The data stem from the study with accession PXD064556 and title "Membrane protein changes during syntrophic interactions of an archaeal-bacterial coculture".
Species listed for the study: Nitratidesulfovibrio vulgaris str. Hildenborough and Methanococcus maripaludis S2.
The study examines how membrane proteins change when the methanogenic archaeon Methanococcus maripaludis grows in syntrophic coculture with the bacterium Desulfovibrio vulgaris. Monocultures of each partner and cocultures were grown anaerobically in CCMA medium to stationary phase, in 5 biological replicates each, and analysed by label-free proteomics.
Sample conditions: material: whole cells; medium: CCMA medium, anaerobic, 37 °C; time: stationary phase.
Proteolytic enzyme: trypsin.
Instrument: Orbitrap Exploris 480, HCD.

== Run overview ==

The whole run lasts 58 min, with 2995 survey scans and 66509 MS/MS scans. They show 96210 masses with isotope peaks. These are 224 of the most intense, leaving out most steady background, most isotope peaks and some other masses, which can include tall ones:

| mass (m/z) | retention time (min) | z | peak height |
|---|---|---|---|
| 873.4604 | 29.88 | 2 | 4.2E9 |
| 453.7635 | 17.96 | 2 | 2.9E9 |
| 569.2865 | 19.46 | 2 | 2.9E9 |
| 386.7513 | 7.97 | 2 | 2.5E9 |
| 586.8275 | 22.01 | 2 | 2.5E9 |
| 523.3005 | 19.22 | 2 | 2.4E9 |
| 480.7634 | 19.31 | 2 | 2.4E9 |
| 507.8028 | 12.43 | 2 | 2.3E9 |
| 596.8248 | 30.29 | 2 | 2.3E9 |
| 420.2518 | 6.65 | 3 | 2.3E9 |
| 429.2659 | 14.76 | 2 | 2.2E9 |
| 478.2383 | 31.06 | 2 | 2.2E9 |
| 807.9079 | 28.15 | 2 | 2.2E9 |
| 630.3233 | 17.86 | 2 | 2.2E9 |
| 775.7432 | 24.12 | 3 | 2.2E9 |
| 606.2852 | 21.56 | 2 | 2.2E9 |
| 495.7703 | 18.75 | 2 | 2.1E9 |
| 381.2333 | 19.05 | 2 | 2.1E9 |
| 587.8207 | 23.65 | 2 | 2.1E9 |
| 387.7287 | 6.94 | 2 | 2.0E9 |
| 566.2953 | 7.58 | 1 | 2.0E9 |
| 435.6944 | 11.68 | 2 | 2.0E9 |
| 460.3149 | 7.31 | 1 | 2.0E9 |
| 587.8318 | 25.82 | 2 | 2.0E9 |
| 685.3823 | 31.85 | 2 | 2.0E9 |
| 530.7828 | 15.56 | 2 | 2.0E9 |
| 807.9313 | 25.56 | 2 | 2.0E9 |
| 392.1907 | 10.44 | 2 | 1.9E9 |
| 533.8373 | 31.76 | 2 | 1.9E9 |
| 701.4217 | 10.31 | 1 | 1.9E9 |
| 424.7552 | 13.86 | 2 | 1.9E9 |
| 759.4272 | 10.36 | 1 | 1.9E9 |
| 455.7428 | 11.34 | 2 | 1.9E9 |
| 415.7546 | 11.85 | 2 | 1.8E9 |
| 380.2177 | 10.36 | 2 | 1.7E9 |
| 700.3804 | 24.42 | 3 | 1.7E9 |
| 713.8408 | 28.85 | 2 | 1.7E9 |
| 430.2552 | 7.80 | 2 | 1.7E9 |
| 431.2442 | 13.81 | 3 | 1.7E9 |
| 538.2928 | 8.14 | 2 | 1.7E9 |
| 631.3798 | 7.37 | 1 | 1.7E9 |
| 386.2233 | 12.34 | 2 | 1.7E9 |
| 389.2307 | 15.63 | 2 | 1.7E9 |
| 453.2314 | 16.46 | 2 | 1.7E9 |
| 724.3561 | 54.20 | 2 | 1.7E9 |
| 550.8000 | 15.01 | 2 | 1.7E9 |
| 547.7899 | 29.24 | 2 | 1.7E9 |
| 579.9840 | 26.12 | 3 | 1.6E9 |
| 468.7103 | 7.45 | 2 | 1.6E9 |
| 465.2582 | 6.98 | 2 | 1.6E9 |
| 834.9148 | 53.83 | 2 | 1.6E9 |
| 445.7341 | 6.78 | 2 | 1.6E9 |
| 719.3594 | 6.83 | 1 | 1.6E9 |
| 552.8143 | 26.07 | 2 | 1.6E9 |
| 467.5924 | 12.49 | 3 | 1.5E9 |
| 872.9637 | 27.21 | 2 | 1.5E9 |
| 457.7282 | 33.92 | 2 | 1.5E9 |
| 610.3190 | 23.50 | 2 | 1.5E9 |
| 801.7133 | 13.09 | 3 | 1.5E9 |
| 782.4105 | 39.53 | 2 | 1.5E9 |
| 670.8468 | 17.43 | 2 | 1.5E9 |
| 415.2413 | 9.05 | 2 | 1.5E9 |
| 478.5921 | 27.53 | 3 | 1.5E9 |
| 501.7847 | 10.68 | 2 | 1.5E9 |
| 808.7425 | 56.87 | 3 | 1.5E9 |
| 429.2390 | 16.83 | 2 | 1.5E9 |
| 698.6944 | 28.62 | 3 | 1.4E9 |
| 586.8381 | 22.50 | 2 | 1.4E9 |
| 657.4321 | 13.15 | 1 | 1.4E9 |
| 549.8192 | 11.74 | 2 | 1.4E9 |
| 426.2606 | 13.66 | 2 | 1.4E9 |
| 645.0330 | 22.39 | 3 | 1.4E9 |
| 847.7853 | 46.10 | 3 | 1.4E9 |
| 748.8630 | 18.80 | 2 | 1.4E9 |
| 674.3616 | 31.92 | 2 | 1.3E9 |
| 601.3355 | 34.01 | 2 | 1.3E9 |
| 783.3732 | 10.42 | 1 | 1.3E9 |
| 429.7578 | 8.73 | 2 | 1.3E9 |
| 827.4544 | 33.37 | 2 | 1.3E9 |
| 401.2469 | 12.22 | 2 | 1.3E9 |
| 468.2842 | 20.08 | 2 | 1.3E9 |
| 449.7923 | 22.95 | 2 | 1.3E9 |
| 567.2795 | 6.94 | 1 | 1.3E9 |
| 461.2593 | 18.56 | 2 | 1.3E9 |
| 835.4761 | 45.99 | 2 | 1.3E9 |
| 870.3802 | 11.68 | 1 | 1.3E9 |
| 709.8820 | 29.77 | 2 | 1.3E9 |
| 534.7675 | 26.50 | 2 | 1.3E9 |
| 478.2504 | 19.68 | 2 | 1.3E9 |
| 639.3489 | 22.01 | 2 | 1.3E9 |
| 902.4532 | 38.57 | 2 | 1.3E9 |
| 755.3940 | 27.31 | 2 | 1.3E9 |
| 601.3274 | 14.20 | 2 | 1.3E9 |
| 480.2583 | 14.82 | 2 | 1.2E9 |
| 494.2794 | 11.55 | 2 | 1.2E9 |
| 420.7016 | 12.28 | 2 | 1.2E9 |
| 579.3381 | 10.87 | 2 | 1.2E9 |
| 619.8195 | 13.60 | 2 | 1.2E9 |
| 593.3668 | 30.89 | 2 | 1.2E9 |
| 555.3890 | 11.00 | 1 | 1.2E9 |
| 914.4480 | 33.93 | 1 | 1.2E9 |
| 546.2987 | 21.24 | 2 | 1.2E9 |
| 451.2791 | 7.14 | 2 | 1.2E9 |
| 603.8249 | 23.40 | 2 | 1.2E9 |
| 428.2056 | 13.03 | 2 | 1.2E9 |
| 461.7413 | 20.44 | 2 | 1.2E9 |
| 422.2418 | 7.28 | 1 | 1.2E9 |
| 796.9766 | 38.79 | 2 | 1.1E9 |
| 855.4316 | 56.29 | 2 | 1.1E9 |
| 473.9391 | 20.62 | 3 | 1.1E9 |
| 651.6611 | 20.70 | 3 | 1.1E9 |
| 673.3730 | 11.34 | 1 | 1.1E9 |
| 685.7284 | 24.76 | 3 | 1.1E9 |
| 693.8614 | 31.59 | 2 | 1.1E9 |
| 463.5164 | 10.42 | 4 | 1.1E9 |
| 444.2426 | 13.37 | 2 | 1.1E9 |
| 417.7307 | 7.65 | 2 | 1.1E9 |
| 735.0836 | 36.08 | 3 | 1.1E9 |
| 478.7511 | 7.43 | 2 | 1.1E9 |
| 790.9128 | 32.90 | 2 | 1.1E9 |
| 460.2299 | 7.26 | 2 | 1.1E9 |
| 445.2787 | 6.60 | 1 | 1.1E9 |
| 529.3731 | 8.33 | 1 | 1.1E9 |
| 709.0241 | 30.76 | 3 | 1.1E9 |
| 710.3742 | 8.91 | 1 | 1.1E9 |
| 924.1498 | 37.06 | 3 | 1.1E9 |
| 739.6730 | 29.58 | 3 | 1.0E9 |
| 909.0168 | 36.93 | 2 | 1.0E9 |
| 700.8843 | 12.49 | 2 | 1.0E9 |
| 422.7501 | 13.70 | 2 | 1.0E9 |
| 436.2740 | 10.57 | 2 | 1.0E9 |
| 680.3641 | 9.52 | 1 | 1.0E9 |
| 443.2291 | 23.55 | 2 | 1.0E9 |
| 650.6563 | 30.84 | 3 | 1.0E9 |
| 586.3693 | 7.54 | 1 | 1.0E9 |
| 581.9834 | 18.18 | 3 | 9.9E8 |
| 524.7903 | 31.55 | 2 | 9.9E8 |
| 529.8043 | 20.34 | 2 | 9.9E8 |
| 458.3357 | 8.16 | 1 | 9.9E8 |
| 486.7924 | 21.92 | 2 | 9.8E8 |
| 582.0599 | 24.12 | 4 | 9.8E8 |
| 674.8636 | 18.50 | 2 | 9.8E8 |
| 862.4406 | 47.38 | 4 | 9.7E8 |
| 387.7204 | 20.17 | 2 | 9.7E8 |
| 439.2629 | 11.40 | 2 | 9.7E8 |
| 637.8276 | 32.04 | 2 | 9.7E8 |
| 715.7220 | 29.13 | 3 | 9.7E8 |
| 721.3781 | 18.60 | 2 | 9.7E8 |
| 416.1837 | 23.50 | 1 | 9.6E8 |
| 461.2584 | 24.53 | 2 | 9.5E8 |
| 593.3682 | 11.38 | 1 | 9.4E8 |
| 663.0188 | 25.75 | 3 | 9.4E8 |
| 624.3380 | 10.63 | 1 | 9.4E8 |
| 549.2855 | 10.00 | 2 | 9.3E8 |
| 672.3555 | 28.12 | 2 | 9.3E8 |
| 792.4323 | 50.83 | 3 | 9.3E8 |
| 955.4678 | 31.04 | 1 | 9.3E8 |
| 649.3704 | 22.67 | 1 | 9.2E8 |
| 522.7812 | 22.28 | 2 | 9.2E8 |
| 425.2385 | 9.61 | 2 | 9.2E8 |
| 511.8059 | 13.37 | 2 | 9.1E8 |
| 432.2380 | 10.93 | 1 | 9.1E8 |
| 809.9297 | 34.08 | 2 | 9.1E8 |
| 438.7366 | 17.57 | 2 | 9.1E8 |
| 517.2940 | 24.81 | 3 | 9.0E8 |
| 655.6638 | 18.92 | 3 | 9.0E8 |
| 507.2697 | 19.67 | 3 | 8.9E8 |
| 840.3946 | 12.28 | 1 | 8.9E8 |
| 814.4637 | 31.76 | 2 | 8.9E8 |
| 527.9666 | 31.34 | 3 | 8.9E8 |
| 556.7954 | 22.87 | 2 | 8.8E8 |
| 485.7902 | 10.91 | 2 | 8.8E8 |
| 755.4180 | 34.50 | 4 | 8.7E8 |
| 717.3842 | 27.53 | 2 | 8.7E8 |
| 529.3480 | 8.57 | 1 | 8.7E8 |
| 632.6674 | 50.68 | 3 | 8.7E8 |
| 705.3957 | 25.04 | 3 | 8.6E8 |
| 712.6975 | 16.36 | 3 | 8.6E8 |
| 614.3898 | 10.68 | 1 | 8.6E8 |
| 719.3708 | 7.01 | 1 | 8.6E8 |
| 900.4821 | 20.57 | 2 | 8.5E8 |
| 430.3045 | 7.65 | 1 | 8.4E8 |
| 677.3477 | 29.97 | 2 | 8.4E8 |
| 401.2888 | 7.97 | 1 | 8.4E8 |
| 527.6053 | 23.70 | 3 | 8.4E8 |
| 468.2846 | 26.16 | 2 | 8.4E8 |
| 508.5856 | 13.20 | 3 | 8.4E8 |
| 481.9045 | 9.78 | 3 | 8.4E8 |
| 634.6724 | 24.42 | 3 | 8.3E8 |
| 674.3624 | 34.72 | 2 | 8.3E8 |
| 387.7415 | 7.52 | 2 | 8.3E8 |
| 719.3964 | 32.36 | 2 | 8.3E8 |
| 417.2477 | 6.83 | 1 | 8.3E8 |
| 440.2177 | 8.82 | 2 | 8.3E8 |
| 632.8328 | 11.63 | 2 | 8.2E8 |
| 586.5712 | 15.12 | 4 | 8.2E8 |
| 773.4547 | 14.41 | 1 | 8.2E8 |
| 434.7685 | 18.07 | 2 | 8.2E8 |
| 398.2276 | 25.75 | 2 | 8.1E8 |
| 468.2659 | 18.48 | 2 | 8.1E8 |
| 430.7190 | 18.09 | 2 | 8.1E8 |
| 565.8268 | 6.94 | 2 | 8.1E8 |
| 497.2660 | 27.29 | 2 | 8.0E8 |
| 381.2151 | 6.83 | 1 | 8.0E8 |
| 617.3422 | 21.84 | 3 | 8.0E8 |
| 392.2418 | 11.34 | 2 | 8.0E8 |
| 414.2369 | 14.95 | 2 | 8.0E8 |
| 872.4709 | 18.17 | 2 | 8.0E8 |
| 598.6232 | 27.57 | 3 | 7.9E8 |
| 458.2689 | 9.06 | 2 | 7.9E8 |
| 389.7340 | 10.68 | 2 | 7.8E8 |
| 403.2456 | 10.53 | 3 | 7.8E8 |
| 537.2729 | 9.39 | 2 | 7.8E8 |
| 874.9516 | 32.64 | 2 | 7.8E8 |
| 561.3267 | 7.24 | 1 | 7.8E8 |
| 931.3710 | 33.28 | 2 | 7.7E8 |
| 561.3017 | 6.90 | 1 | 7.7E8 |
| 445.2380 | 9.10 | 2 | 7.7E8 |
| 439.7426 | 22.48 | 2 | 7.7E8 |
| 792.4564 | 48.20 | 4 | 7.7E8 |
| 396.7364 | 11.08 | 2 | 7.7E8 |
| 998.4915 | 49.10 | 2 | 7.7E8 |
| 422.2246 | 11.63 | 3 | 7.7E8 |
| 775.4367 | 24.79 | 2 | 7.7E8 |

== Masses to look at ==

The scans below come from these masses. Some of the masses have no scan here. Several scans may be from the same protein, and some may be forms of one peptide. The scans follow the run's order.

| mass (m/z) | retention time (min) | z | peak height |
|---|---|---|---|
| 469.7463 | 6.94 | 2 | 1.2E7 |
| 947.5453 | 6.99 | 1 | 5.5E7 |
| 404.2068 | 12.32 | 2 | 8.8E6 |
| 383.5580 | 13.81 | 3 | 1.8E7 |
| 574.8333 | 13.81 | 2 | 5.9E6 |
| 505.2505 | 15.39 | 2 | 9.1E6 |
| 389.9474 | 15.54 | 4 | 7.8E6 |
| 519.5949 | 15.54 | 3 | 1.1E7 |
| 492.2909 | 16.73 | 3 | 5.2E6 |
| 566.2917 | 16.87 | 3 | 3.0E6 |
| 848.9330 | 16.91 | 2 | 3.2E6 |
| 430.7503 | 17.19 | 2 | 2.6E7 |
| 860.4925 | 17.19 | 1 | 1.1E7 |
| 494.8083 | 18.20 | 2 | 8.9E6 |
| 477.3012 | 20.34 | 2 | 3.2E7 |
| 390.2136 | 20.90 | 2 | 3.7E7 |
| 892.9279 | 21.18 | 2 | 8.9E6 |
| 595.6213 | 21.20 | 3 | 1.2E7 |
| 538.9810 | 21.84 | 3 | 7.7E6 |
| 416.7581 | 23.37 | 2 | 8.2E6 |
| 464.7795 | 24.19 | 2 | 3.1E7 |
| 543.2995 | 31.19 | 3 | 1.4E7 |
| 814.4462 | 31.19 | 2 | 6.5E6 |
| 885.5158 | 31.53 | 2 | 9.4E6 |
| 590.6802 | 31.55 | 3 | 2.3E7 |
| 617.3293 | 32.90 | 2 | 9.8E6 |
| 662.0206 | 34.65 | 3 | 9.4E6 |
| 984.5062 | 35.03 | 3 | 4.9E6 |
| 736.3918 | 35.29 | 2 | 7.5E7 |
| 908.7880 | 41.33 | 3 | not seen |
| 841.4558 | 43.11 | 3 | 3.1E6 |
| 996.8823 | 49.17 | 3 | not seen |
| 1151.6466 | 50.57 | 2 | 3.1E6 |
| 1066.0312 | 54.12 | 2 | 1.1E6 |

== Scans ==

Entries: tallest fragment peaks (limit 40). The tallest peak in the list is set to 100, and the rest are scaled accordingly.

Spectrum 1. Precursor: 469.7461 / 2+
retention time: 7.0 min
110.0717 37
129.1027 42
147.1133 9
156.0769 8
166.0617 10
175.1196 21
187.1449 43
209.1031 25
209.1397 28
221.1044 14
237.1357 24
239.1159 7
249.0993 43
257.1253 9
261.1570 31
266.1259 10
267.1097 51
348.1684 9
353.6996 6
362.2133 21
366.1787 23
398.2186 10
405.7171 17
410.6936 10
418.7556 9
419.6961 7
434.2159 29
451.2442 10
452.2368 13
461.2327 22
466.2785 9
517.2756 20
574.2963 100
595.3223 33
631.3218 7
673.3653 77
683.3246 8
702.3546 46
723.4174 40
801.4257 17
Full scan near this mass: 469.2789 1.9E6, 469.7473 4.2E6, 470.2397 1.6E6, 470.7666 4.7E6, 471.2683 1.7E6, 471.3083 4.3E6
Peak assignments: 175.1196: y1 | 517.2756: y4 | 574.2963: y5 | 631.3218: y6 | 702.3546: y7 | 801.4257: y8 | 237.1357: b2 | 209.1397: a2 | 461.2327: prec-17^2 | 110.0717: immonium H
What it could be:
* HVAGGENVR (confidence 99%)

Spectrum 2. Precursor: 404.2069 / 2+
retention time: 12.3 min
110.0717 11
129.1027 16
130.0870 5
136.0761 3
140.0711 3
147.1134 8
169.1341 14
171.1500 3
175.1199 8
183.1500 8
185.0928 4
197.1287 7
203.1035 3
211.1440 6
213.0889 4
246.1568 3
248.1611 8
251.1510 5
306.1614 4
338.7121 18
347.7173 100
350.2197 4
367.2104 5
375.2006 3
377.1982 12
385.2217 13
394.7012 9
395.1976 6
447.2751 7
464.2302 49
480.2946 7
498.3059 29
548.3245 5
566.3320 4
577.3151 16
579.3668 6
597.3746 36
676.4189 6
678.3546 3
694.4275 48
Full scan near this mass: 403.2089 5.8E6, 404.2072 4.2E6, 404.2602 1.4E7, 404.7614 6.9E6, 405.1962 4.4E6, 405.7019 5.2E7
Peak assignments: 175.1199: y1 | 306.1614: y2 | 377.1982: y3 | 464.2302: y4 | 577.3151: y5 | 213.0889: b2-18 | 203.1035: a2 | 395.1976: prec-18^2
What it could be:
* ETISAMR (confidence 98%)
Likely interfering peptide: LPVLHTK (2+, m/z 404.26): 147.1134: y1 | 211.1440: b2 | 248.1611: y2 | 385.2217: y3 | 498.3059: y4 | 597.3746: y5 | 694.4275: y6

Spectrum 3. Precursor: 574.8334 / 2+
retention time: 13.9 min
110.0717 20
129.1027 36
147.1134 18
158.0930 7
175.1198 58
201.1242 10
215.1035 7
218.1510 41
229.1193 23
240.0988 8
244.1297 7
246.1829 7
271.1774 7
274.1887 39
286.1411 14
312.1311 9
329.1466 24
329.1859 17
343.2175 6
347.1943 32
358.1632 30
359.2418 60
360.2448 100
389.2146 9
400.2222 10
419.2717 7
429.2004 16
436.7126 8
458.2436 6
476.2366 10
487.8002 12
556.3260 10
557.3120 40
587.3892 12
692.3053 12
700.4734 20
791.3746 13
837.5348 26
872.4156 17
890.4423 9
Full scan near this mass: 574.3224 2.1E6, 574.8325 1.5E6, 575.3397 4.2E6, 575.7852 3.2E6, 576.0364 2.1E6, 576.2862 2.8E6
Peak assignments: 175.1198: y1 | 274.1887: y2 | 587.3892: y5 | 700.4734: y6 | 837.5348: y7 | 419.2717: y7^2 | 487.8002: y8^2 | 312.1311: b3 | 158.0930: y1-17 | 110.0717: immonium H
What it could be:
* SSHHLSLIVR (confidence 99%)

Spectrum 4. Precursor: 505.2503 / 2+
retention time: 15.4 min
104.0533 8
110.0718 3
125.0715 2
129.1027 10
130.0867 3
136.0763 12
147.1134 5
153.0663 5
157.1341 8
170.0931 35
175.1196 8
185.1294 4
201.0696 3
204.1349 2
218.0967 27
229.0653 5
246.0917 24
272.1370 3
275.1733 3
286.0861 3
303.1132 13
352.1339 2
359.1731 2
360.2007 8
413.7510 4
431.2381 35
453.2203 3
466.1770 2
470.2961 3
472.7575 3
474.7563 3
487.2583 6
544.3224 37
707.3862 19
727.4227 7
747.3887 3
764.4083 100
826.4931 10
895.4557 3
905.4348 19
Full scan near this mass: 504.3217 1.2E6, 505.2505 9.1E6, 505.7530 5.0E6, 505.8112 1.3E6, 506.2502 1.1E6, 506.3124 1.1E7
Peak assignments: 175.1196: y1 | 360.2007: y3 | 431.2381: y4 | 544.3224: y5 | 707.3862: y6 | 764.4083: y7 | 895.4557: y8 | 246.0917: b2 | 303.1132: b3 | 466.1770: b4 | 272.1370: y2-17 | 747.3887: y7-17 | 229.0653: b2-17 | 286.0861: b3-17 | 218.0967: a2 | 157.1341: internal IA-28 | 185.1294: internal IA | 352.1339: internal MGY | 104.0533: immonium M | 136.0763: immonium Y
What it could be:
* NMGYIAANR (confidence 99%)

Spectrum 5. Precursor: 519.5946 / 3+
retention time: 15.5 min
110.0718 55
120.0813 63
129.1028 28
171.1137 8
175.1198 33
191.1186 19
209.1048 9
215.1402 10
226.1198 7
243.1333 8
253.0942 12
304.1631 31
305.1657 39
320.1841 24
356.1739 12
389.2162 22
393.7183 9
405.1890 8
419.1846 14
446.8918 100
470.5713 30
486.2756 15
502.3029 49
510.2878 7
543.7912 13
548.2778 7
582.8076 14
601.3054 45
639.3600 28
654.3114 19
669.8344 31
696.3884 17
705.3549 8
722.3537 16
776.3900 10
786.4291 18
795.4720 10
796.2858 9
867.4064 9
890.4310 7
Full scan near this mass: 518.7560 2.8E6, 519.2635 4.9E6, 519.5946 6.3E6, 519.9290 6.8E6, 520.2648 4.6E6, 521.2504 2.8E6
Peak assignments: 175.1198: y1 | 389.2162: y3 | 502.3029: y4 | 639.3600: y5 | 320.1841: y5^2 | 786.4291: y6 | 393.7183: y6^2 | 486.2756: y8^2 | 543.7912: y9^2 | 601.3054: y10^2 | 669.8344: y11^2 | 446.8918: y11^3 | 705.3549: y12^2 | 470.5713: y12^3 | 356.1739: b3 | 191.1186: a2 | 209.1048: internal AH | 253.0942: internal HD | 110.0718: immonium H | 120.0813: immonium F
What it could be:
* FAHDDGKFHLVDR (confidence 99%)

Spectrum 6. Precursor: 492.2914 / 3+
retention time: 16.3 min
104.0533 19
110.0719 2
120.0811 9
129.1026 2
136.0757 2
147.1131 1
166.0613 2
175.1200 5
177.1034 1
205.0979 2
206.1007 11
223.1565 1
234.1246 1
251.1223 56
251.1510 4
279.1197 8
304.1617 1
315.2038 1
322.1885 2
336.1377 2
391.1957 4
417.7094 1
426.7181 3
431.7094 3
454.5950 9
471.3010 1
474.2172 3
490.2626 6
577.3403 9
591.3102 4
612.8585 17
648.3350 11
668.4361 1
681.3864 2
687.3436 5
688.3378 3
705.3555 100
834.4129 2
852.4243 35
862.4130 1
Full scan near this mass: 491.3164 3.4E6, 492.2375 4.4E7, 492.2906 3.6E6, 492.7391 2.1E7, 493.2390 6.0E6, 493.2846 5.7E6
Peak assignments: 175.1200: y1 | 471.3010: y8^2 | 577.3403: y10^2 | 612.8585: y11^2 | 681.3864: y12^2 | 454.5950: y12^3 | 251.1510: b2 | 322.1885: b3 | 223.1565: a2 | 110.0719: immonium H
What it could be:
* LHAPDRVTTPLVR (confidence 90%)
Likely interfering peptide: MFGGTVSER (2+, m/z 492.24): 279.1197: b2 | 304.1617: y2 | 336.1377: b3 | 391.1957: y3 | 490.2626: y4 | 591.3102: y5 | 648.3350: y6 | 705.3555: y7 | 852.4243: y8

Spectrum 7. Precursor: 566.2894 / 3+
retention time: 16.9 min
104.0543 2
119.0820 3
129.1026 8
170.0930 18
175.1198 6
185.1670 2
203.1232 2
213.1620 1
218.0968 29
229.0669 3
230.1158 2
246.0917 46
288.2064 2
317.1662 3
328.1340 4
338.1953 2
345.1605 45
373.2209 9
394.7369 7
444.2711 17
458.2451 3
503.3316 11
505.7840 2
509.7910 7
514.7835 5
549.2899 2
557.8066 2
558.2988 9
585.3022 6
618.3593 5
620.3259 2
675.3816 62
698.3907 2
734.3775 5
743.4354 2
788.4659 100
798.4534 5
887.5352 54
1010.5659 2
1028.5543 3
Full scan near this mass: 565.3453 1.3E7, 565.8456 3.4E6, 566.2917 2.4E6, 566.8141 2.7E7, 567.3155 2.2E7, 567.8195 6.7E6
Peak assignments: 175.1198: y1 | 373.2209: y3 | 585.3022: y5 | 698.3907: y6 | 1010.5659: y9 | 505.7840: y9^2 | 620.3259: y11^2 | 734.3775: y13^2 | 230.1158: b2
What it could be:
* TQDIDNPSKLPDPTR (confidence 90%)

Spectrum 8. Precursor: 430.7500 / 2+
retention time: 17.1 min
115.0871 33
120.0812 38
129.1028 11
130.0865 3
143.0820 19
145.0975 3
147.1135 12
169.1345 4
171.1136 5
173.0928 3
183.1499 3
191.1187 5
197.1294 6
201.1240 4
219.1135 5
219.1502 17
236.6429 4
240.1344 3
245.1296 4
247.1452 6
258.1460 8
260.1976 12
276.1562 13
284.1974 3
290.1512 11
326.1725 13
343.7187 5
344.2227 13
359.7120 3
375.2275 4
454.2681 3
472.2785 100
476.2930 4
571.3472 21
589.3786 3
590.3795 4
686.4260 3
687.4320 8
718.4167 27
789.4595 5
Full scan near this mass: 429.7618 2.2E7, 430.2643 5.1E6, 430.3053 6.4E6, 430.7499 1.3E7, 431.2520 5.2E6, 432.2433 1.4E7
Peak assignments: 147.1135: y1 | 276.1562: y2 | 375.2275: y3 | 472.2785: y4 | 236.6429: y4^2 | 571.3472: y5 | 718.4167: y6 | 359.7120: y6^2 | 789.4595: y7 | 143.0820: b2 | 290.1512: b3 | 129.1028: y1-18 | 130.0865: y1-17 | 258.1460: y2-18 | 454.2681: y4-18 | 115.0871: a2 | 169.1345: internal VP-28 | 191.1187: internal AF-28 | 197.1294: internal VP | 219.1135: internal AF | 219.1502: internal FV-28 | 247.1452: internal FV | 326.1725: internal PVE | 120.0812: immonium F
What it could be:
* AAFVPVEK (confidence 99%)

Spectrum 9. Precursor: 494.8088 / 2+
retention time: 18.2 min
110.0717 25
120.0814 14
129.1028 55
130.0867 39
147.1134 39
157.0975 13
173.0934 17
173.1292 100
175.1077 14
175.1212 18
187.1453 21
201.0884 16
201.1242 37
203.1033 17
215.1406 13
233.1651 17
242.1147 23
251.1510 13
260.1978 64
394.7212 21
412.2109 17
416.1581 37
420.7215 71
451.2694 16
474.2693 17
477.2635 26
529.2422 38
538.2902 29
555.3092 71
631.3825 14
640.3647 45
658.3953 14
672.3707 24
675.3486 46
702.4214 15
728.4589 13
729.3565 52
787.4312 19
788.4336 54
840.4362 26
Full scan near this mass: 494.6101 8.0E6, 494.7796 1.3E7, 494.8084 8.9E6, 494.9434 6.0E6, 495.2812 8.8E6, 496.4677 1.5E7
Peak assignments: 175.1212: y1 | 728.4589: y7 | 474.2693: b5 | 658.3953: b7 | 233.1651: a2 | 120.0814: immonium F
What it could be:
* FLAAAALRR (confidence 90%)
Likely interfering peptide: SIIHYDIK (2+, m/z 494.78): 147.1134: y1 | 201.1242: b2 | 260.1978: y2 | 451.2694: b4 | 538.2902: y4 | 675.3486: y5 | 729.3565: b6 | 788.4336: y6

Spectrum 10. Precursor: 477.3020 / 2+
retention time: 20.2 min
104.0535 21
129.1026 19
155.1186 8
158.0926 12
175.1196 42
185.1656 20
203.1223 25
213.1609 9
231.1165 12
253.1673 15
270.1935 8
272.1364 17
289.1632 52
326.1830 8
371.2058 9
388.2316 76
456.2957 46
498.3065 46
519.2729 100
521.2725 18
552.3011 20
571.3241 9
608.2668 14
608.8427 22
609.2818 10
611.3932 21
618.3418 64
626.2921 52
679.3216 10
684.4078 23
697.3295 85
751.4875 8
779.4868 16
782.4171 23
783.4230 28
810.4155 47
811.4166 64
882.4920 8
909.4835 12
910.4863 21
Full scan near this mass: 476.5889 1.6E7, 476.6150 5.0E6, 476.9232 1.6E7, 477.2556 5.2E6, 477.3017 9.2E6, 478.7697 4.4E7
Peak assignments: 175.1196: y1 | 456.2957: y4 | 571.3241: y5 | 684.4078: y6 | 270.1935: b2 | 498.3065: b4 | 611.3932: b5 | 779.4868: b7 | 158.0926: y1-17 | 326.1830: y3-17 | 253.1673: b2-17 | 751.4875: a7
What it could be:
* IRIDIPAR (confidence 99%)
Likely interfering peptide: EARPGDAIVMVGGR (3+, m/z 476.59): 289.1632: y3 | 388.2316: y4 | 519.2729: y5 | 618.3418: y6 | 626.2921: b6 | 697.3295: b7 | 810.4155: b8 | 909.4835: b9

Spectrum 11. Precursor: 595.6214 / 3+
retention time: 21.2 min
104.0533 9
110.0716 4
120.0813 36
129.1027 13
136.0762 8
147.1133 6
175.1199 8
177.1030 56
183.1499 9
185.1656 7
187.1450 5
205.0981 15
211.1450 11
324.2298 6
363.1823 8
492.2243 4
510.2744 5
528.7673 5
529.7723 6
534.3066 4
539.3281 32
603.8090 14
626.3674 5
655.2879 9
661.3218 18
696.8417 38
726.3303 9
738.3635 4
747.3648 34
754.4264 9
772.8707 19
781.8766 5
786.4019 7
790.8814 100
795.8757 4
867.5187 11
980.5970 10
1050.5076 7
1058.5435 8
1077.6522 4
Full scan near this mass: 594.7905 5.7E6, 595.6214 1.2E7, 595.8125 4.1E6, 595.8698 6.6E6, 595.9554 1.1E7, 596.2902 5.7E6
Peak assignments: 175.1199: y1 | 363.1823: y3 | 492.2243: y4 | 655.2879: y5 | 726.3303: y6 | 1050.5076: y9 | 603.8090: y10^2 | 661.3218: y11^2 | 696.8417: y12^2 | 747.3648: y13^2 | 790.8814: y14^2 | 205.0981: b2 | 738.3635: y13-18^2 | 781.8766: y14-18^2 | 177.1030: a2 | 104.0533: immonium M | 120.0813: immonium F | 136.0762: immonium Y
What it could be:
* GFSTADRPQVAYEGMR (confidence 99%)

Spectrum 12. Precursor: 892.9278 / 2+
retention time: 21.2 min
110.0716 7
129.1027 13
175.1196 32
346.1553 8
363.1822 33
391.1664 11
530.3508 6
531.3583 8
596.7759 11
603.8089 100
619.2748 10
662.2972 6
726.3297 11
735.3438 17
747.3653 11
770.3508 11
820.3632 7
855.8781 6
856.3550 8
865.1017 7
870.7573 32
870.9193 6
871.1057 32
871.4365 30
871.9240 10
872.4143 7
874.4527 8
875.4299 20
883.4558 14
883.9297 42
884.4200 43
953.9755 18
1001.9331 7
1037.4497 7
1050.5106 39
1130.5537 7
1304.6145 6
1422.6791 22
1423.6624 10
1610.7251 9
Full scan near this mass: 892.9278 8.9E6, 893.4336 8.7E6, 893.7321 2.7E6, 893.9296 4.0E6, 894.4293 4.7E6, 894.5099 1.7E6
The same neutral mass as scan 11, in a different charge state and at about the same time. Shared peaks include that scan's y1, y3, y6, y9, y10^2 and y13^2.
Peak assignments: 175.1196: y1 | 363.1822: y3 | 726.3297: y6 | 1050.5106: y9 | 603.8089: y10^2 | 747.3653: y13^2 | 735.3438: b7 | 1130.5537: b11 | 1422.6791: b13 | 1610.7251: b15 | 346.1553: y3-17 | 1304.6145: y11-17 | 883.9297: prec-18^2 | 884.4200: prec-17^2
What it could be:
* GFSTADRPQVAYEGMR (confidence 90%)

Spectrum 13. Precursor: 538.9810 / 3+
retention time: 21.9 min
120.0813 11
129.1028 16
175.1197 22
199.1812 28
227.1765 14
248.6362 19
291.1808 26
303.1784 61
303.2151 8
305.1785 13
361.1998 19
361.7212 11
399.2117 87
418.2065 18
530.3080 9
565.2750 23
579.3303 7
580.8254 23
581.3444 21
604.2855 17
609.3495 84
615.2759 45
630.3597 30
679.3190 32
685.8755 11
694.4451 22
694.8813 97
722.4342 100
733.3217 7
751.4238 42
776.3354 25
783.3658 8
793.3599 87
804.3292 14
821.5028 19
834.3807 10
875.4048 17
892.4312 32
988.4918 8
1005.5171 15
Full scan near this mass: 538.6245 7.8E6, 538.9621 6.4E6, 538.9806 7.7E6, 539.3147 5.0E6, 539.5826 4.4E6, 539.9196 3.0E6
Peak assignments: 175.1197: y1 | 303.2151: y2 | 580.8254: y10^2 | 630.3597: y11^2 | 694.8813: y12^2 | 751.4238: y13^2 | 227.1765: b2 | 685.8755: y12-18^2 | 199.1812: a2
What it could be:
* ILEVTGLVSDREKR (confidence 99%)
Likely interfering peptide: NRQPLLVNNFDQR (3+, m/z 538.62): 303.1784: y2 | 399.2117: b3 | 418.2065: y3 | 565.2750: y4 | 609.3495: b5 | 679.3190: y5 | 722.4342: b6 | 793.3599: y6 | 821.5028: b7 | 892.4312: y7 | 1005.5171: y8

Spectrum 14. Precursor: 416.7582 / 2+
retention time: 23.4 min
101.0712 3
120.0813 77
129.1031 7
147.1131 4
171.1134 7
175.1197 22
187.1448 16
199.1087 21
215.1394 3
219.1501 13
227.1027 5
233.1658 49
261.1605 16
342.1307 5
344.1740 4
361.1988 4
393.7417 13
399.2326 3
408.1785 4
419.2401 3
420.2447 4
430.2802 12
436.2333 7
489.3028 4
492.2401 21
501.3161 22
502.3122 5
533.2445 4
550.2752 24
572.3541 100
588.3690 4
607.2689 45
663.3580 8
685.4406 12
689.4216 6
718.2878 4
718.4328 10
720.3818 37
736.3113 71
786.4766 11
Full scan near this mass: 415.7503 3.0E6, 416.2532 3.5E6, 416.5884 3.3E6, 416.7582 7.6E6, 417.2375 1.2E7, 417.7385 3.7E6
Peak assignments: 175.1197: y1 | 430.2802: y4 | 501.3161: y5 | 572.3541: y6 | 685.4406: y7 | 261.1605: b2 | 233.1658: a2 | 120.0813: immonium F
What it could be:
* FLAAAALR (confidence 99%)
Likely interfering peptide: IGINGFGR (2+, m/z 417.24): 171.1134: b2 | 436.2333: y4 | 550.2752: y5 | 663.3580: y6 | 720.3818: y7

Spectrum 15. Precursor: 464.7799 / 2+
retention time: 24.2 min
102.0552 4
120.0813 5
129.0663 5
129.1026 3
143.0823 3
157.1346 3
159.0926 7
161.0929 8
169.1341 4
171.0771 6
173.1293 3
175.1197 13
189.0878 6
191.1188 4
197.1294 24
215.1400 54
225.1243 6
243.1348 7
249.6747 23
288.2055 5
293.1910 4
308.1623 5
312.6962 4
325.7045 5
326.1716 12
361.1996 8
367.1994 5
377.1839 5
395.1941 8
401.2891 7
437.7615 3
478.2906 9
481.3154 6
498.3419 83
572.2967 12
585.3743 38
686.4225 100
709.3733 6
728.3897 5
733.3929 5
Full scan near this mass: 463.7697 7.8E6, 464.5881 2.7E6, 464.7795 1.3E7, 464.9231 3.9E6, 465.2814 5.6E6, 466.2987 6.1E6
Peak assignments: 175.1197: y1 | 288.2055: y2 | 401.2891: y3 | 498.3419: y4 | 249.6747: y4^2 | 585.3743: y5 | 293.1910: y5^2 | 686.4225: y6 | 243.1348: b2 | 481.3154: y4-17 | 225.1243: b2-18 | 326.1716: b3-18 | 102.0552: a1 | 215.1400: a2 | 161.0929: internal TS-28 | 171.0771: internal TS-18 | 189.0878: internal TS
What it could be:
* EITSPLLR (confidence 99%)

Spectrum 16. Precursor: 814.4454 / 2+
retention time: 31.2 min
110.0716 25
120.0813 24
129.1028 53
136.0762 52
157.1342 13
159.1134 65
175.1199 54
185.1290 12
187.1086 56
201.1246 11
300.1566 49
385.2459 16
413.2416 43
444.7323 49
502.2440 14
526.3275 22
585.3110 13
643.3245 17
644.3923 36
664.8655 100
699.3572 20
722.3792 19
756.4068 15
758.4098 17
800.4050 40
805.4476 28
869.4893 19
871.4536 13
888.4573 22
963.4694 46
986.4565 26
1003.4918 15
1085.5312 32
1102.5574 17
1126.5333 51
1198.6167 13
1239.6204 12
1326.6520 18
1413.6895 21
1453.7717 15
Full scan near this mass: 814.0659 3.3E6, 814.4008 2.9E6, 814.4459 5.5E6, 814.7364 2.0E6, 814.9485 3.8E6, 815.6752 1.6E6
Peak assignments: 175.1199: y1 | 644.3923: y5 | 888.4573: y7 | 444.7323: y7^2 | 1003.4918: y8 | 502.2440: y8^2 | 1102.5574: y9 | 664.8655: y11^2 | 722.3792: y12^2 | 185.1290: b2 | 300.1566: b3 | 413.2416: b4 | 526.3275: b5 | 1453.7717: b13 | 986.4565: y8-17 | 1085.5312: y9-17 | 1198.6167: y10-17 | 157.1342: a2 | 385.2459: a4
What it could be:
* ALDLLVDEDELARR (confidence 99%)

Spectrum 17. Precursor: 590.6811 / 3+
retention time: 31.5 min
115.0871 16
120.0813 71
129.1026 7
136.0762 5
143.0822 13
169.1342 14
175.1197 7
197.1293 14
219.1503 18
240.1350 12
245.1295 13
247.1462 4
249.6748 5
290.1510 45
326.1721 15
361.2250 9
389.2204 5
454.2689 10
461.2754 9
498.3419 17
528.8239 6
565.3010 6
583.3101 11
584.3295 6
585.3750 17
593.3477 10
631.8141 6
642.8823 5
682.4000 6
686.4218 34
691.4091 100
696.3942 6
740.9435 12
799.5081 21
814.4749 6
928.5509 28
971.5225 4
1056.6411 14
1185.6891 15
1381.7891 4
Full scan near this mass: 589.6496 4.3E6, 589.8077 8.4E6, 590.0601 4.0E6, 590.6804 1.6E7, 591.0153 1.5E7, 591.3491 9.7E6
Against scan 15, this peptide measures about 841.48 Da heavier. Shared peaks include that scan's y1, y4, y4^2, y5 and y6.
Peak assignments: 175.1197: y1 | 498.3419: y4 | 249.6748: y4^2 | 585.3750: y5 | 686.4218: y6 | 799.5081: y7 | 928.5509: y8 | 1056.6411: y9 | 528.8239: y9^2 | 1185.6891: y10 | 593.3477: y10^2 | 642.8823: y11^2 | 691.4091: y12^2 | 740.9435: y13^2 | 814.4749: y14^2 | 143.0822: b2 | 290.1510: b3 | 389.2204: b4 | 971.5225: b9 | 682.4000: y12-18^2 | 584.3295: b11-18^2 | 115.0871: a2 | 361.2250: a4 | 169.1342: internal VP-28 | 197.1293: internal VP | 219.1503: internal FV-28 | 247.1462: internal FV | 326.1721: internal PVE | 454.2689: internal PVEK | 583.3101: internal PVEKE | 696.3942: internal PVEKEI | 120.0813: immonium F
What it could be:
* AAFVPVEKEITSPLLR (confidence 99%)

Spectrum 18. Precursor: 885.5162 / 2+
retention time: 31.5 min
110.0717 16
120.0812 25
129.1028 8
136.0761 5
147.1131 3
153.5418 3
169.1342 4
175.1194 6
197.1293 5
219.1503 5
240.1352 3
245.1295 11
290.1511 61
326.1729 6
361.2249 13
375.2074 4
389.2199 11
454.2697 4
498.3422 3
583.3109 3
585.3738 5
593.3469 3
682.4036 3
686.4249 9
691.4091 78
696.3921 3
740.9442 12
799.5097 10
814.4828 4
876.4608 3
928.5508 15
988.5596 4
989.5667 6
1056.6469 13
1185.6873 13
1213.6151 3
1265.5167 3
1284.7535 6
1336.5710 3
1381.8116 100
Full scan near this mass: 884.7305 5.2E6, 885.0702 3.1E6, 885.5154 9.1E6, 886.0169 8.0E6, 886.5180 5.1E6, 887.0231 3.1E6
The same neutral mass as scan 17, in a different charge state and at about the same time. Recurring here: scan 17's y7, y8, y9, y10, y10^2, y12^2, y13^2 and y14^2.
Peak assignments: 175.1194: y1 | 498.3422: y4 | 585.3738: y5 | 686.4249: y6 | 799.5097: y7 | 928.5508: y8 | 1056.6469: y9 | 1185.6873: y10 | 593.3469: y10^2 | 1284.7535: y11 | 1381.8116: y12 | 691.4091: y12^2 | 740.9442: y13^2 | 814.4828: y14^2 | 290.1511: b3 | 389.2199: b4 | 682.4036: y12-18^2 | 361.2249: a4 | 169.1342: internal VP-28 | 197.1293: internal VP | 326.1729: internal PVE | 454.2697: internal PVEK | 583.3109: internal PVEKE | 696.3921: internal PVEKEI | 120.0812: immonium F
What it could be:
* AAFVPVEKEITSPLLR (confidence 99%)

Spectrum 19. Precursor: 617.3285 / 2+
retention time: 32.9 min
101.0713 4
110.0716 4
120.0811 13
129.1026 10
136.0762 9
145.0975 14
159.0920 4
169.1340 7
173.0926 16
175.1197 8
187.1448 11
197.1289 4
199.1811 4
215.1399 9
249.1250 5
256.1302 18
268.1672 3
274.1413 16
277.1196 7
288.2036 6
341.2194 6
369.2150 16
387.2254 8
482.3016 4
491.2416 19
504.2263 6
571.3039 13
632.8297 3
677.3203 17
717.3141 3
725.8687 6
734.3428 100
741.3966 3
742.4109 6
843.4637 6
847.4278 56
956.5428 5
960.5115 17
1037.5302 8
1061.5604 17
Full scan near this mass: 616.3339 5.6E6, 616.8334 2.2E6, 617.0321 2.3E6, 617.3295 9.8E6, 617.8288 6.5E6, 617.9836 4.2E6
Peak assignments: 175.1197: y1 | 491.2416: y4 | 677.3203: y5 | 734.3428: y6 | 847.4278: y7 | 960.5115: y8 | 1061.5604: y9 | 173.0926: b2 | 274.1413: b3 | 387.2254: b4 | 717.3141: y6-17 | 256.1302: b3-18 | 369.2150: b4-18 | 482.3016: b5-18 | 145.0975: a2 | 187.1448: internal TL-28 | 197.1289: internal TL-18 | 215.1399: internal TL | 101.0713: immonium Q | 159.0920: immonium W
What it could be:
* TATLLGWGMQR (confidence 99%)

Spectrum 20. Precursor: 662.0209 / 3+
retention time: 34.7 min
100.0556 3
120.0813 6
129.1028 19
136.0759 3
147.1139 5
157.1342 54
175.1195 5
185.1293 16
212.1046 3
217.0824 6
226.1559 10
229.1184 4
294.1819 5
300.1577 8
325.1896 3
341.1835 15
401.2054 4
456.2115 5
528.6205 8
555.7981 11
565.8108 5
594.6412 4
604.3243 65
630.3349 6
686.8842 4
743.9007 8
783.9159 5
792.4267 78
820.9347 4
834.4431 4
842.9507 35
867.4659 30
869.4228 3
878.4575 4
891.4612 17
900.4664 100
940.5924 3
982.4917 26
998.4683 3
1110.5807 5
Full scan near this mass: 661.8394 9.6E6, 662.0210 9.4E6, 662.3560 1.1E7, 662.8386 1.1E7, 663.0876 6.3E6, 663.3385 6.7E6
Peak assignments: 175.1195: y1 | 565.8108: y9^2 | 630.3349: y10^2 | 686.8842: y11^2 | 743.9007: y12^2 | 792.4267: y13^2 | 842.9507: y14^2 | 900.4664: y15^2 | 185.1293: b2 | 300.1577: b3 | 401.2054: b4 | 783.9159: y13-17^2 | 834.4431: y14-17^2 | 891.4612: y15-18^2 | 157.1342: a2 | 212.1046: internal PN | 217.0824: internal DT | 229.1184: internal ID | 325.1896: internal PNL
What it could be:
* AIDTPNLEVSLEELRER (confidence 99%)
Likely interfering peptide: DPKDPFSEIFK (2+, m/z 661.84): 147.1139: y1 | 294.1819: y2 | 341.1835: b3 | 456.2115: b4 | 867.4659: y7 | 982.4917: y8 | 1110.5807: y9

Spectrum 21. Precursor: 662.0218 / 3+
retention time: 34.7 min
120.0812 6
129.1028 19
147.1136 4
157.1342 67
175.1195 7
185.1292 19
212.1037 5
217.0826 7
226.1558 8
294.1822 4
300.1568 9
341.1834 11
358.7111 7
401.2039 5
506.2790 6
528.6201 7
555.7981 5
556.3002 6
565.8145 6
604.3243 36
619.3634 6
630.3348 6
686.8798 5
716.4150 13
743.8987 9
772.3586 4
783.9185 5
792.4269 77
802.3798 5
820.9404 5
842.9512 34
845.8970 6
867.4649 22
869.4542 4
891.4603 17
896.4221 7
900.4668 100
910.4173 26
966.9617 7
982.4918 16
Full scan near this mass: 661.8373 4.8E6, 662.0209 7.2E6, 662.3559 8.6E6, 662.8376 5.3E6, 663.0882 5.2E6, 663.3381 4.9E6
The same precursor as scan 20 and at about the same time. The peaks in common include that scan's y1, y9^2, y10^2, y11^2, y12^2, y13^2, y14^2 and y15^2.
Peak assignments: 175.1195: y1 | 565.8145: y9^2 | 630.3348: y10^2 | 686.8798: y11^2 | 743.8987: y12^2 | 792.4269: y13^2 | 842.9512: y14^2 | 900.4668: y15^2 | 185.1292: b2 | 300.1568: b3 | 401.2039: b4 | 783.9185: y13-17^2 | 891.4603: y15-18^2 | 157.1342: a2 | 212.1037: internal PN | 217.0826: internal DT
What it could be:
* AIDTPNLEVSLEELRER (confidence 99%)

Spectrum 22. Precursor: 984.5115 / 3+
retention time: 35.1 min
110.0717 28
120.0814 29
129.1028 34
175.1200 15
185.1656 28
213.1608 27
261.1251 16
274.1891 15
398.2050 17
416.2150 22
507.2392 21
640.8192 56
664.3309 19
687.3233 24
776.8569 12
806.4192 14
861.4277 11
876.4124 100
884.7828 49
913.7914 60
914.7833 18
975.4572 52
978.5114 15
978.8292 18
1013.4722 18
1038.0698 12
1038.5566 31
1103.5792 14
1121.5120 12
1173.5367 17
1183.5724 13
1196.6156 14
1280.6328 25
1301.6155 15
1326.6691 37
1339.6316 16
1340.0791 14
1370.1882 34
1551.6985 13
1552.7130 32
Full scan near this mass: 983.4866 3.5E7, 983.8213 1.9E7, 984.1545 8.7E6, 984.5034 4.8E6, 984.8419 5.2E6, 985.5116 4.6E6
Peak assignments: 175.1200: y1 | 664.3309: y6 | 876.4124: y8 | 1013.4722: y9 | 507.2392: y9^2 | 1183.5724: y11 | 1280.6328: y12 | 640.8192: y12^2 | 1103.5792: y20^2 | 1196.6156: y22^2 | 1326.6691: y24^2 | 884.7828: y24^3 | 1370.1882: y25^2 | 913.7914: y25^3 | 213.1608: b2 | 1038.5566: b19^2 | 185.1656: a2 | 978.5114: prec-18^3 | 978.8292: prec-17^3 | 261.1251: internal PY | 110.0717: immonium H
What it could be:
* LVSPYGEMPVRVETLPGLHPDAVMMGR (confidence 90%)

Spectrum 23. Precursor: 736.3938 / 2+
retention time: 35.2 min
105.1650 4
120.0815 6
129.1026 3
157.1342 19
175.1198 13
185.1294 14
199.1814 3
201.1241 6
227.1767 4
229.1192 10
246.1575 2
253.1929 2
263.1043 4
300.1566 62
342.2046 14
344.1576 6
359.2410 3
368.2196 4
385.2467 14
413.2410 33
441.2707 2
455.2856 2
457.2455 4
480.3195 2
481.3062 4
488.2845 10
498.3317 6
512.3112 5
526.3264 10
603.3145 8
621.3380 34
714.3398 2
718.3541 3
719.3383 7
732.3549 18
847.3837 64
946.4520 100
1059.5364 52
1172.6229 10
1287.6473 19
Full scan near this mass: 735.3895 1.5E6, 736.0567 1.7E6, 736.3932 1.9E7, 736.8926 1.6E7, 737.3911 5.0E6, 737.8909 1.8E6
Compared with scan 16, this peptide measures about 156.10 Da lighter. The peaks in common include that scan's b2, b3, b4, b5 and y1. Moved by the same mass: that scan's y5 to 488.2845 (y4 here), y7 to 732.3549 (y6 here), y8 to 847.3837 (y7 here), y9 to 946.4520 (y8 here).
Peak assignments: 175.1198: y1 | 246.1575: y2 | 359.2410: y3 | 488.2845: y4 | 603.3145: y5 | 732.3549: y6 | 847.3837: y7 | 946.4520: y8 | 1059.5364: y9 | 1172.6229: y10 | 1287.6473: y11 | 185.1294: b2 | 300.1566: b3 | 413.2410: b4 | 526.3264: b5 | 714.3398: y6-18 | 157.1342: a2 | 385.2467: a4 | 498.3317: a5 | 199.1814: internal LL-28 | 201.1241: internal LD-28 | 227.1767: internal LL | 229.1192: internal LD | 342.2046: internal LDL | 441.2707: internal DLLV | 455.2856: internal LDLL
What it could be:
* ALDLLVDEDELAR (confidence 99%)

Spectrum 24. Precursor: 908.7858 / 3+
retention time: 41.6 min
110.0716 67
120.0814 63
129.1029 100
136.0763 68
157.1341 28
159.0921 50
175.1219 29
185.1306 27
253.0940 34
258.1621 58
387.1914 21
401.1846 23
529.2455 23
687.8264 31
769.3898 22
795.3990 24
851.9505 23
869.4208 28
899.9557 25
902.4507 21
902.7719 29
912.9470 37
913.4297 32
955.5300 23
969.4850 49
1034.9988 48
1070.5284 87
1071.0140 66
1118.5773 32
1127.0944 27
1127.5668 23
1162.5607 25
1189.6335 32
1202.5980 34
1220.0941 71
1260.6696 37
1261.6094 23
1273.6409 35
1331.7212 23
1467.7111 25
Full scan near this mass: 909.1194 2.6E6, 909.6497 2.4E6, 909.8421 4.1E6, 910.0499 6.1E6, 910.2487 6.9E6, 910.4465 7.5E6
Peak assignments: 175.1219: y1 | 769.3898: y7 | 1202.5980: y12 | 1273.6409: y13 | 1467.7111: y15 | 869.4208: y18^2 | 912.9470: y19^2 | 969.4850: y20^2 | 1034.9988: y21^2 | 1070.5284: y22^2 | 1162.5607: y24^2 | 1220.0941: y25^2 | 401.1846: b3 | 1127.5668: y11-18 | 258.1621: a2 | 902.7719: prec-18^3 | 157.1341: internal AL-28 | 185.1306: internal AL | 110.0716: immonium H | 136.0763: immonium Y | 159.0921: immonium W
What it could be:
* WVDALAMLSGNVGHAGGGVYYGISSSR (confidence 90%)
Likely interfering peptide: HDIYYNTVDGTLAAAYFYKDLAAK (3+, m/z 908.46): 253.0940: b2 | 529.2455: b4 | 955.5300: y8 | 1189.6335: y10 | 1260.6696: y11

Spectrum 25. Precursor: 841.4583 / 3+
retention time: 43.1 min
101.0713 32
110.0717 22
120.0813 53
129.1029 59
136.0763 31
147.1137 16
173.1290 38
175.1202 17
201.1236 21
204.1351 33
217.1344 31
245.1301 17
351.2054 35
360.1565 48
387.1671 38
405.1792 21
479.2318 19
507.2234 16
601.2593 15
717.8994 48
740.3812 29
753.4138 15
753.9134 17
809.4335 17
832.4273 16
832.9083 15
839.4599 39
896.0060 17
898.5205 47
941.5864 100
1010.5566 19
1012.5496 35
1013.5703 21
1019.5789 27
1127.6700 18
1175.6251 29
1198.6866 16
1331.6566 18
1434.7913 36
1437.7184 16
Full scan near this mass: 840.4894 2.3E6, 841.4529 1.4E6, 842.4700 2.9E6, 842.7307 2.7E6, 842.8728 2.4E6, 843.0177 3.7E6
Peak assignments: 147.1137: y1 | 204.1351: y2 | 1434.7913: y13 | 717.8994: y13^2 | 753.4138: y14^2 | 839.4599: y16^2 | 896.0060: y17^2 | 405.1792: b3 | 129.1029: y1-18 | 387.1671: b3-18 | 601.2593: b5-18 | 101.0713: immonium Q | 120.0813: immonium F | 136.0763: immonium Y | 753.9134: y14^2 iso1
What it could be:
* EFQVDLIATAPSVIYKVETVDGK (confidence 90%)

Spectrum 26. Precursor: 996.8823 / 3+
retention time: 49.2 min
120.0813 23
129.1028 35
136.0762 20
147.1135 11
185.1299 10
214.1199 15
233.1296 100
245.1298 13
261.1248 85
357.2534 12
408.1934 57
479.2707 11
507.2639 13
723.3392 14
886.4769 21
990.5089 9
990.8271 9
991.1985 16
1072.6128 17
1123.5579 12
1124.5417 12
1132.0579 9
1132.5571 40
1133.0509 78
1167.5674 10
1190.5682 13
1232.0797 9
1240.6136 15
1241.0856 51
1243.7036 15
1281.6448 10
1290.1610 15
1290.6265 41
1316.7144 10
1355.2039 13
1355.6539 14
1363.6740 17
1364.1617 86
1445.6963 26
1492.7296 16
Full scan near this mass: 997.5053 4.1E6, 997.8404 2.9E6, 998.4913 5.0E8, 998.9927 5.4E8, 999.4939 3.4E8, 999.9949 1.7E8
Peak assignments: 147.1135: y1 | 357.2534: y3 | 1072.6128: y20^2 | 1243.7036: y23^2 | 1316.7144: b25^2 | 129.1028: y1-18 | 991.1985: prec-17^3
What it could be:
* TGMNVDKVLEAIVERLPAPEGNLNAPLK (confidence 60%)

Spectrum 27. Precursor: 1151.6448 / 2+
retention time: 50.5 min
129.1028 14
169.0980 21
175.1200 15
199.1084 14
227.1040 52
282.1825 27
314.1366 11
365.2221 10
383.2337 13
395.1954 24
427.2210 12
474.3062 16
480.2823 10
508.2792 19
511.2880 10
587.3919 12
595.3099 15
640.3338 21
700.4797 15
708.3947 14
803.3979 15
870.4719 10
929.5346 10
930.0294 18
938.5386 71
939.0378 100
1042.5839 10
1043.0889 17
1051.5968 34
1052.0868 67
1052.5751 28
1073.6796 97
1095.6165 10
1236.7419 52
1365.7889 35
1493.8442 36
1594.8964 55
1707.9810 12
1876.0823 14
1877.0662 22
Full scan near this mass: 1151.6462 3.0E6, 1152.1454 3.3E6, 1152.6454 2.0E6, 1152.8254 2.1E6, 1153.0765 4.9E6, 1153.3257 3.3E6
Peak assignments: 175.1200: y1 | 474.3062: y4 | 587.3919: y5 | 700.4797: y6 | 1073.6796: y9 | 1236.7419: y10 | 1365.7889: y11 | 1493.8442: y12 | 1594.8964: y13 | 1707.9810: y14 | 1876.0823: y16 | 938.5386: y16^2 | 1051.5968: y18^2 | 427.2210: b4 | 595.3099: b6 | 708.3947: b7 | 929.5346: y16-18^2 | 930.0294: y16-17^2 | 1042.5839: y18-18^2 | 169.0980: internal PA | 199.1084: internal PE-28 | 227.1040: internal PE | 282.1825: internal PAL | 314.1366: internal SPE | 383.2337: internal PALT | 395.1954: internal PEPA | 508.2792: internal PEPAL | 511.2880: internal PALTQ | 640.3338: internal PALTQE | 939.0378: y16^2 iso1 | 1043.0889: y18-18^2 iso1
What it could be:
* LSPEPALTQEYPLYLLTVVR (confidence 99%)

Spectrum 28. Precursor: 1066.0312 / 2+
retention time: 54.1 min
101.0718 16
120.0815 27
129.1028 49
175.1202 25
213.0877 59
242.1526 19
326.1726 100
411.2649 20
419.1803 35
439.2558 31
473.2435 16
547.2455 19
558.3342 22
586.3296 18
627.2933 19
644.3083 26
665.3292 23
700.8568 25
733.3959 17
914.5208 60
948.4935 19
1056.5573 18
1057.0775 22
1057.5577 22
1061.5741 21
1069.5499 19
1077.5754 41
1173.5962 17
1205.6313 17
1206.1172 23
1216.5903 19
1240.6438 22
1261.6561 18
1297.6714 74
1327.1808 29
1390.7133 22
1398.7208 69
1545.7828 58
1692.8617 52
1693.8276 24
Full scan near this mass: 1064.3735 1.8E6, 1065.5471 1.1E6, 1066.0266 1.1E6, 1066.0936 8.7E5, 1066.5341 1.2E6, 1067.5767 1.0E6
Peak assignments: 419.1803: y4 | 547.2455: y5 | 644.3083: b6 | 1216.5903: b11 | 101.0718: immonium Q | 120.0815: immonium F
What it could be:
* MGNVELPQEAFLAALQVGDE (confidence 60%)

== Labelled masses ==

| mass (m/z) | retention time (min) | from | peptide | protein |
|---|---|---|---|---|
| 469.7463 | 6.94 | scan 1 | HVAGGENVR | Molybdopterin oxidoreductase domain protein (Q72BM4) |
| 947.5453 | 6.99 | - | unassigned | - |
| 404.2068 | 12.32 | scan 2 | ETISAMR | lepA |
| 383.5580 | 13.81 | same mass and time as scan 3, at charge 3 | SSHHLSLIVR | Molybdopterin oxidoreductase domain protein (Q72BM4) |
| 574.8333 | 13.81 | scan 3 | SSHHLSLIVR | Molybdopterin oxidoreductase domain protein (Q72BM4) |
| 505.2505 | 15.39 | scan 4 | NMGYIAANR | lepA |
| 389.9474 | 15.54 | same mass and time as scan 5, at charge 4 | FAHDDGKFHLVDR | Molybdopterin oxidoreductase domain protein (Q72BM4) |
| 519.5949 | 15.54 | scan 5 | FAHDDGKFHLVDR | Molybdopterin oxidoreductase domain protein (Q72BM4) |
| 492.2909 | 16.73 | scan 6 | LHAPDRVTTPLVR | Molybdopterin oxidoreductase domain protein (Q72BM4) |
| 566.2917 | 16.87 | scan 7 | TQDIDNPSKLPDPTR | lepA |
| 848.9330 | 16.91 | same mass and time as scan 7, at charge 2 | TQDIDNPSKLPDPTR | lepA |
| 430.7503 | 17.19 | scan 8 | AAFVPVEK | ilvD |
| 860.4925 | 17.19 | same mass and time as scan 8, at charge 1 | AAFVPVEK | ilvD |
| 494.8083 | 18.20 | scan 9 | FLAAAALRR | Molybdopterin oxidoreductase domain protein (Q72BM4) |
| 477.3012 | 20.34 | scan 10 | IRIDIPAR | ilvD |
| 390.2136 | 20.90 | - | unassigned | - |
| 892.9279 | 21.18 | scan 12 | GFSTADRPQVAYEGMR | Molybdopterin oxidoreductase domain protein (Q72BM4) |
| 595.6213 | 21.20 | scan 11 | GFSTADRPQVAYEGMR | Molybdopterin oxidoreductase domain protein (Q72BM4) |
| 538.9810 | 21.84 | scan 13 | ILEVTGLVSDREKR | lepA |
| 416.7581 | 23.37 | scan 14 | FLAAAALR | Molybdopterin oxidoreductase domain protein (Q72BM4) |
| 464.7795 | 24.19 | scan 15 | EITSPLLR | ilvD |
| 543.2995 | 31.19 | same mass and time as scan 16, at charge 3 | ALDLLVDEDELARR | ilvD |
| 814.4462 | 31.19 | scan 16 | ALDLLVDEDELARR | ilvD |
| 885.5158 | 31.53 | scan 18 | AAFVPVEKEITSPLLR | ilvD |
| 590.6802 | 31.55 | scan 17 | AAFVPVEKEITSPLLR | ilvD |
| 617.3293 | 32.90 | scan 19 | TATLLGWGMQR | Molybdopterin oxidoreductase domain protein (Q72BM4) |
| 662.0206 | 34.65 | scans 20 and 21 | AIDTPNLEVSLEELRER | Molybdopterin oxidoreductase domain protein (Q72BM4) |
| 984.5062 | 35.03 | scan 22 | LVSPYGEMPVRVETLPGLHPDAVMMGR | Molybdopterin oxidoreductase domain protein (Q72BM4) |
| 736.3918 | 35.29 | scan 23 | ALDLLVDEDELAR | ilvD |
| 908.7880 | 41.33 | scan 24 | WVDALAMLSGNVGHAGGGVYYGISSSR | Molybdopterin oxidoreductase domain protein (Q72BM4) |
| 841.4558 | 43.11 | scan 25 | EFQVDLIATAPSVIYKVETVDGK | lepA |
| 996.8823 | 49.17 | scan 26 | TGMNVDKVLEAIVERLPAPEGNLNAPLK (uncertain) | lepA, if the peptide is right |
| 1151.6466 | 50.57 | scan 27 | LSPEPALTQEYPLYLLTVVR | Molybdopterin oxidoreductase domain protein (Q72BM4) |
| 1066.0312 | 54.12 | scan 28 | MGNVELPQEAFLAALQVGDE (uncertain) | lepA, if the peptide is right |

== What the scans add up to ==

- Scans 1, 3, 5, 6, 9, 11, 12, 14, 19, 20, 21, 22, 24 and 27: 12 peptides of Molybdopterin oxidoreductase domain protein (DVU_1611, Q72BM4, Nitratidesulfovibrio vulgaris). These scans cover residues 58-70, 173-182, 218-226, 284-330, 474-539 and 578-604 of its 642 residues.
- Scans 2, 4, 7, 13 and 25: 5 peptides of Elongation factor 4 (lepA, Q72E76, Nitratidesulfovibrio vulgaris). These scans cover residues 27-40, 361-398, 434-442 and 544-550 of its 601 residues. Scans 26 and 28 may belong here too.
- Scans 8, 10, 15, 16, 17, 18 and 23: 6 peptides of Dihydroxy-acid dehydratase (ilvD, Q725Q1, Nitratidesulfovibrio vulgaris). These scans cover residues 500-521 and 523-538 of its 554 residues.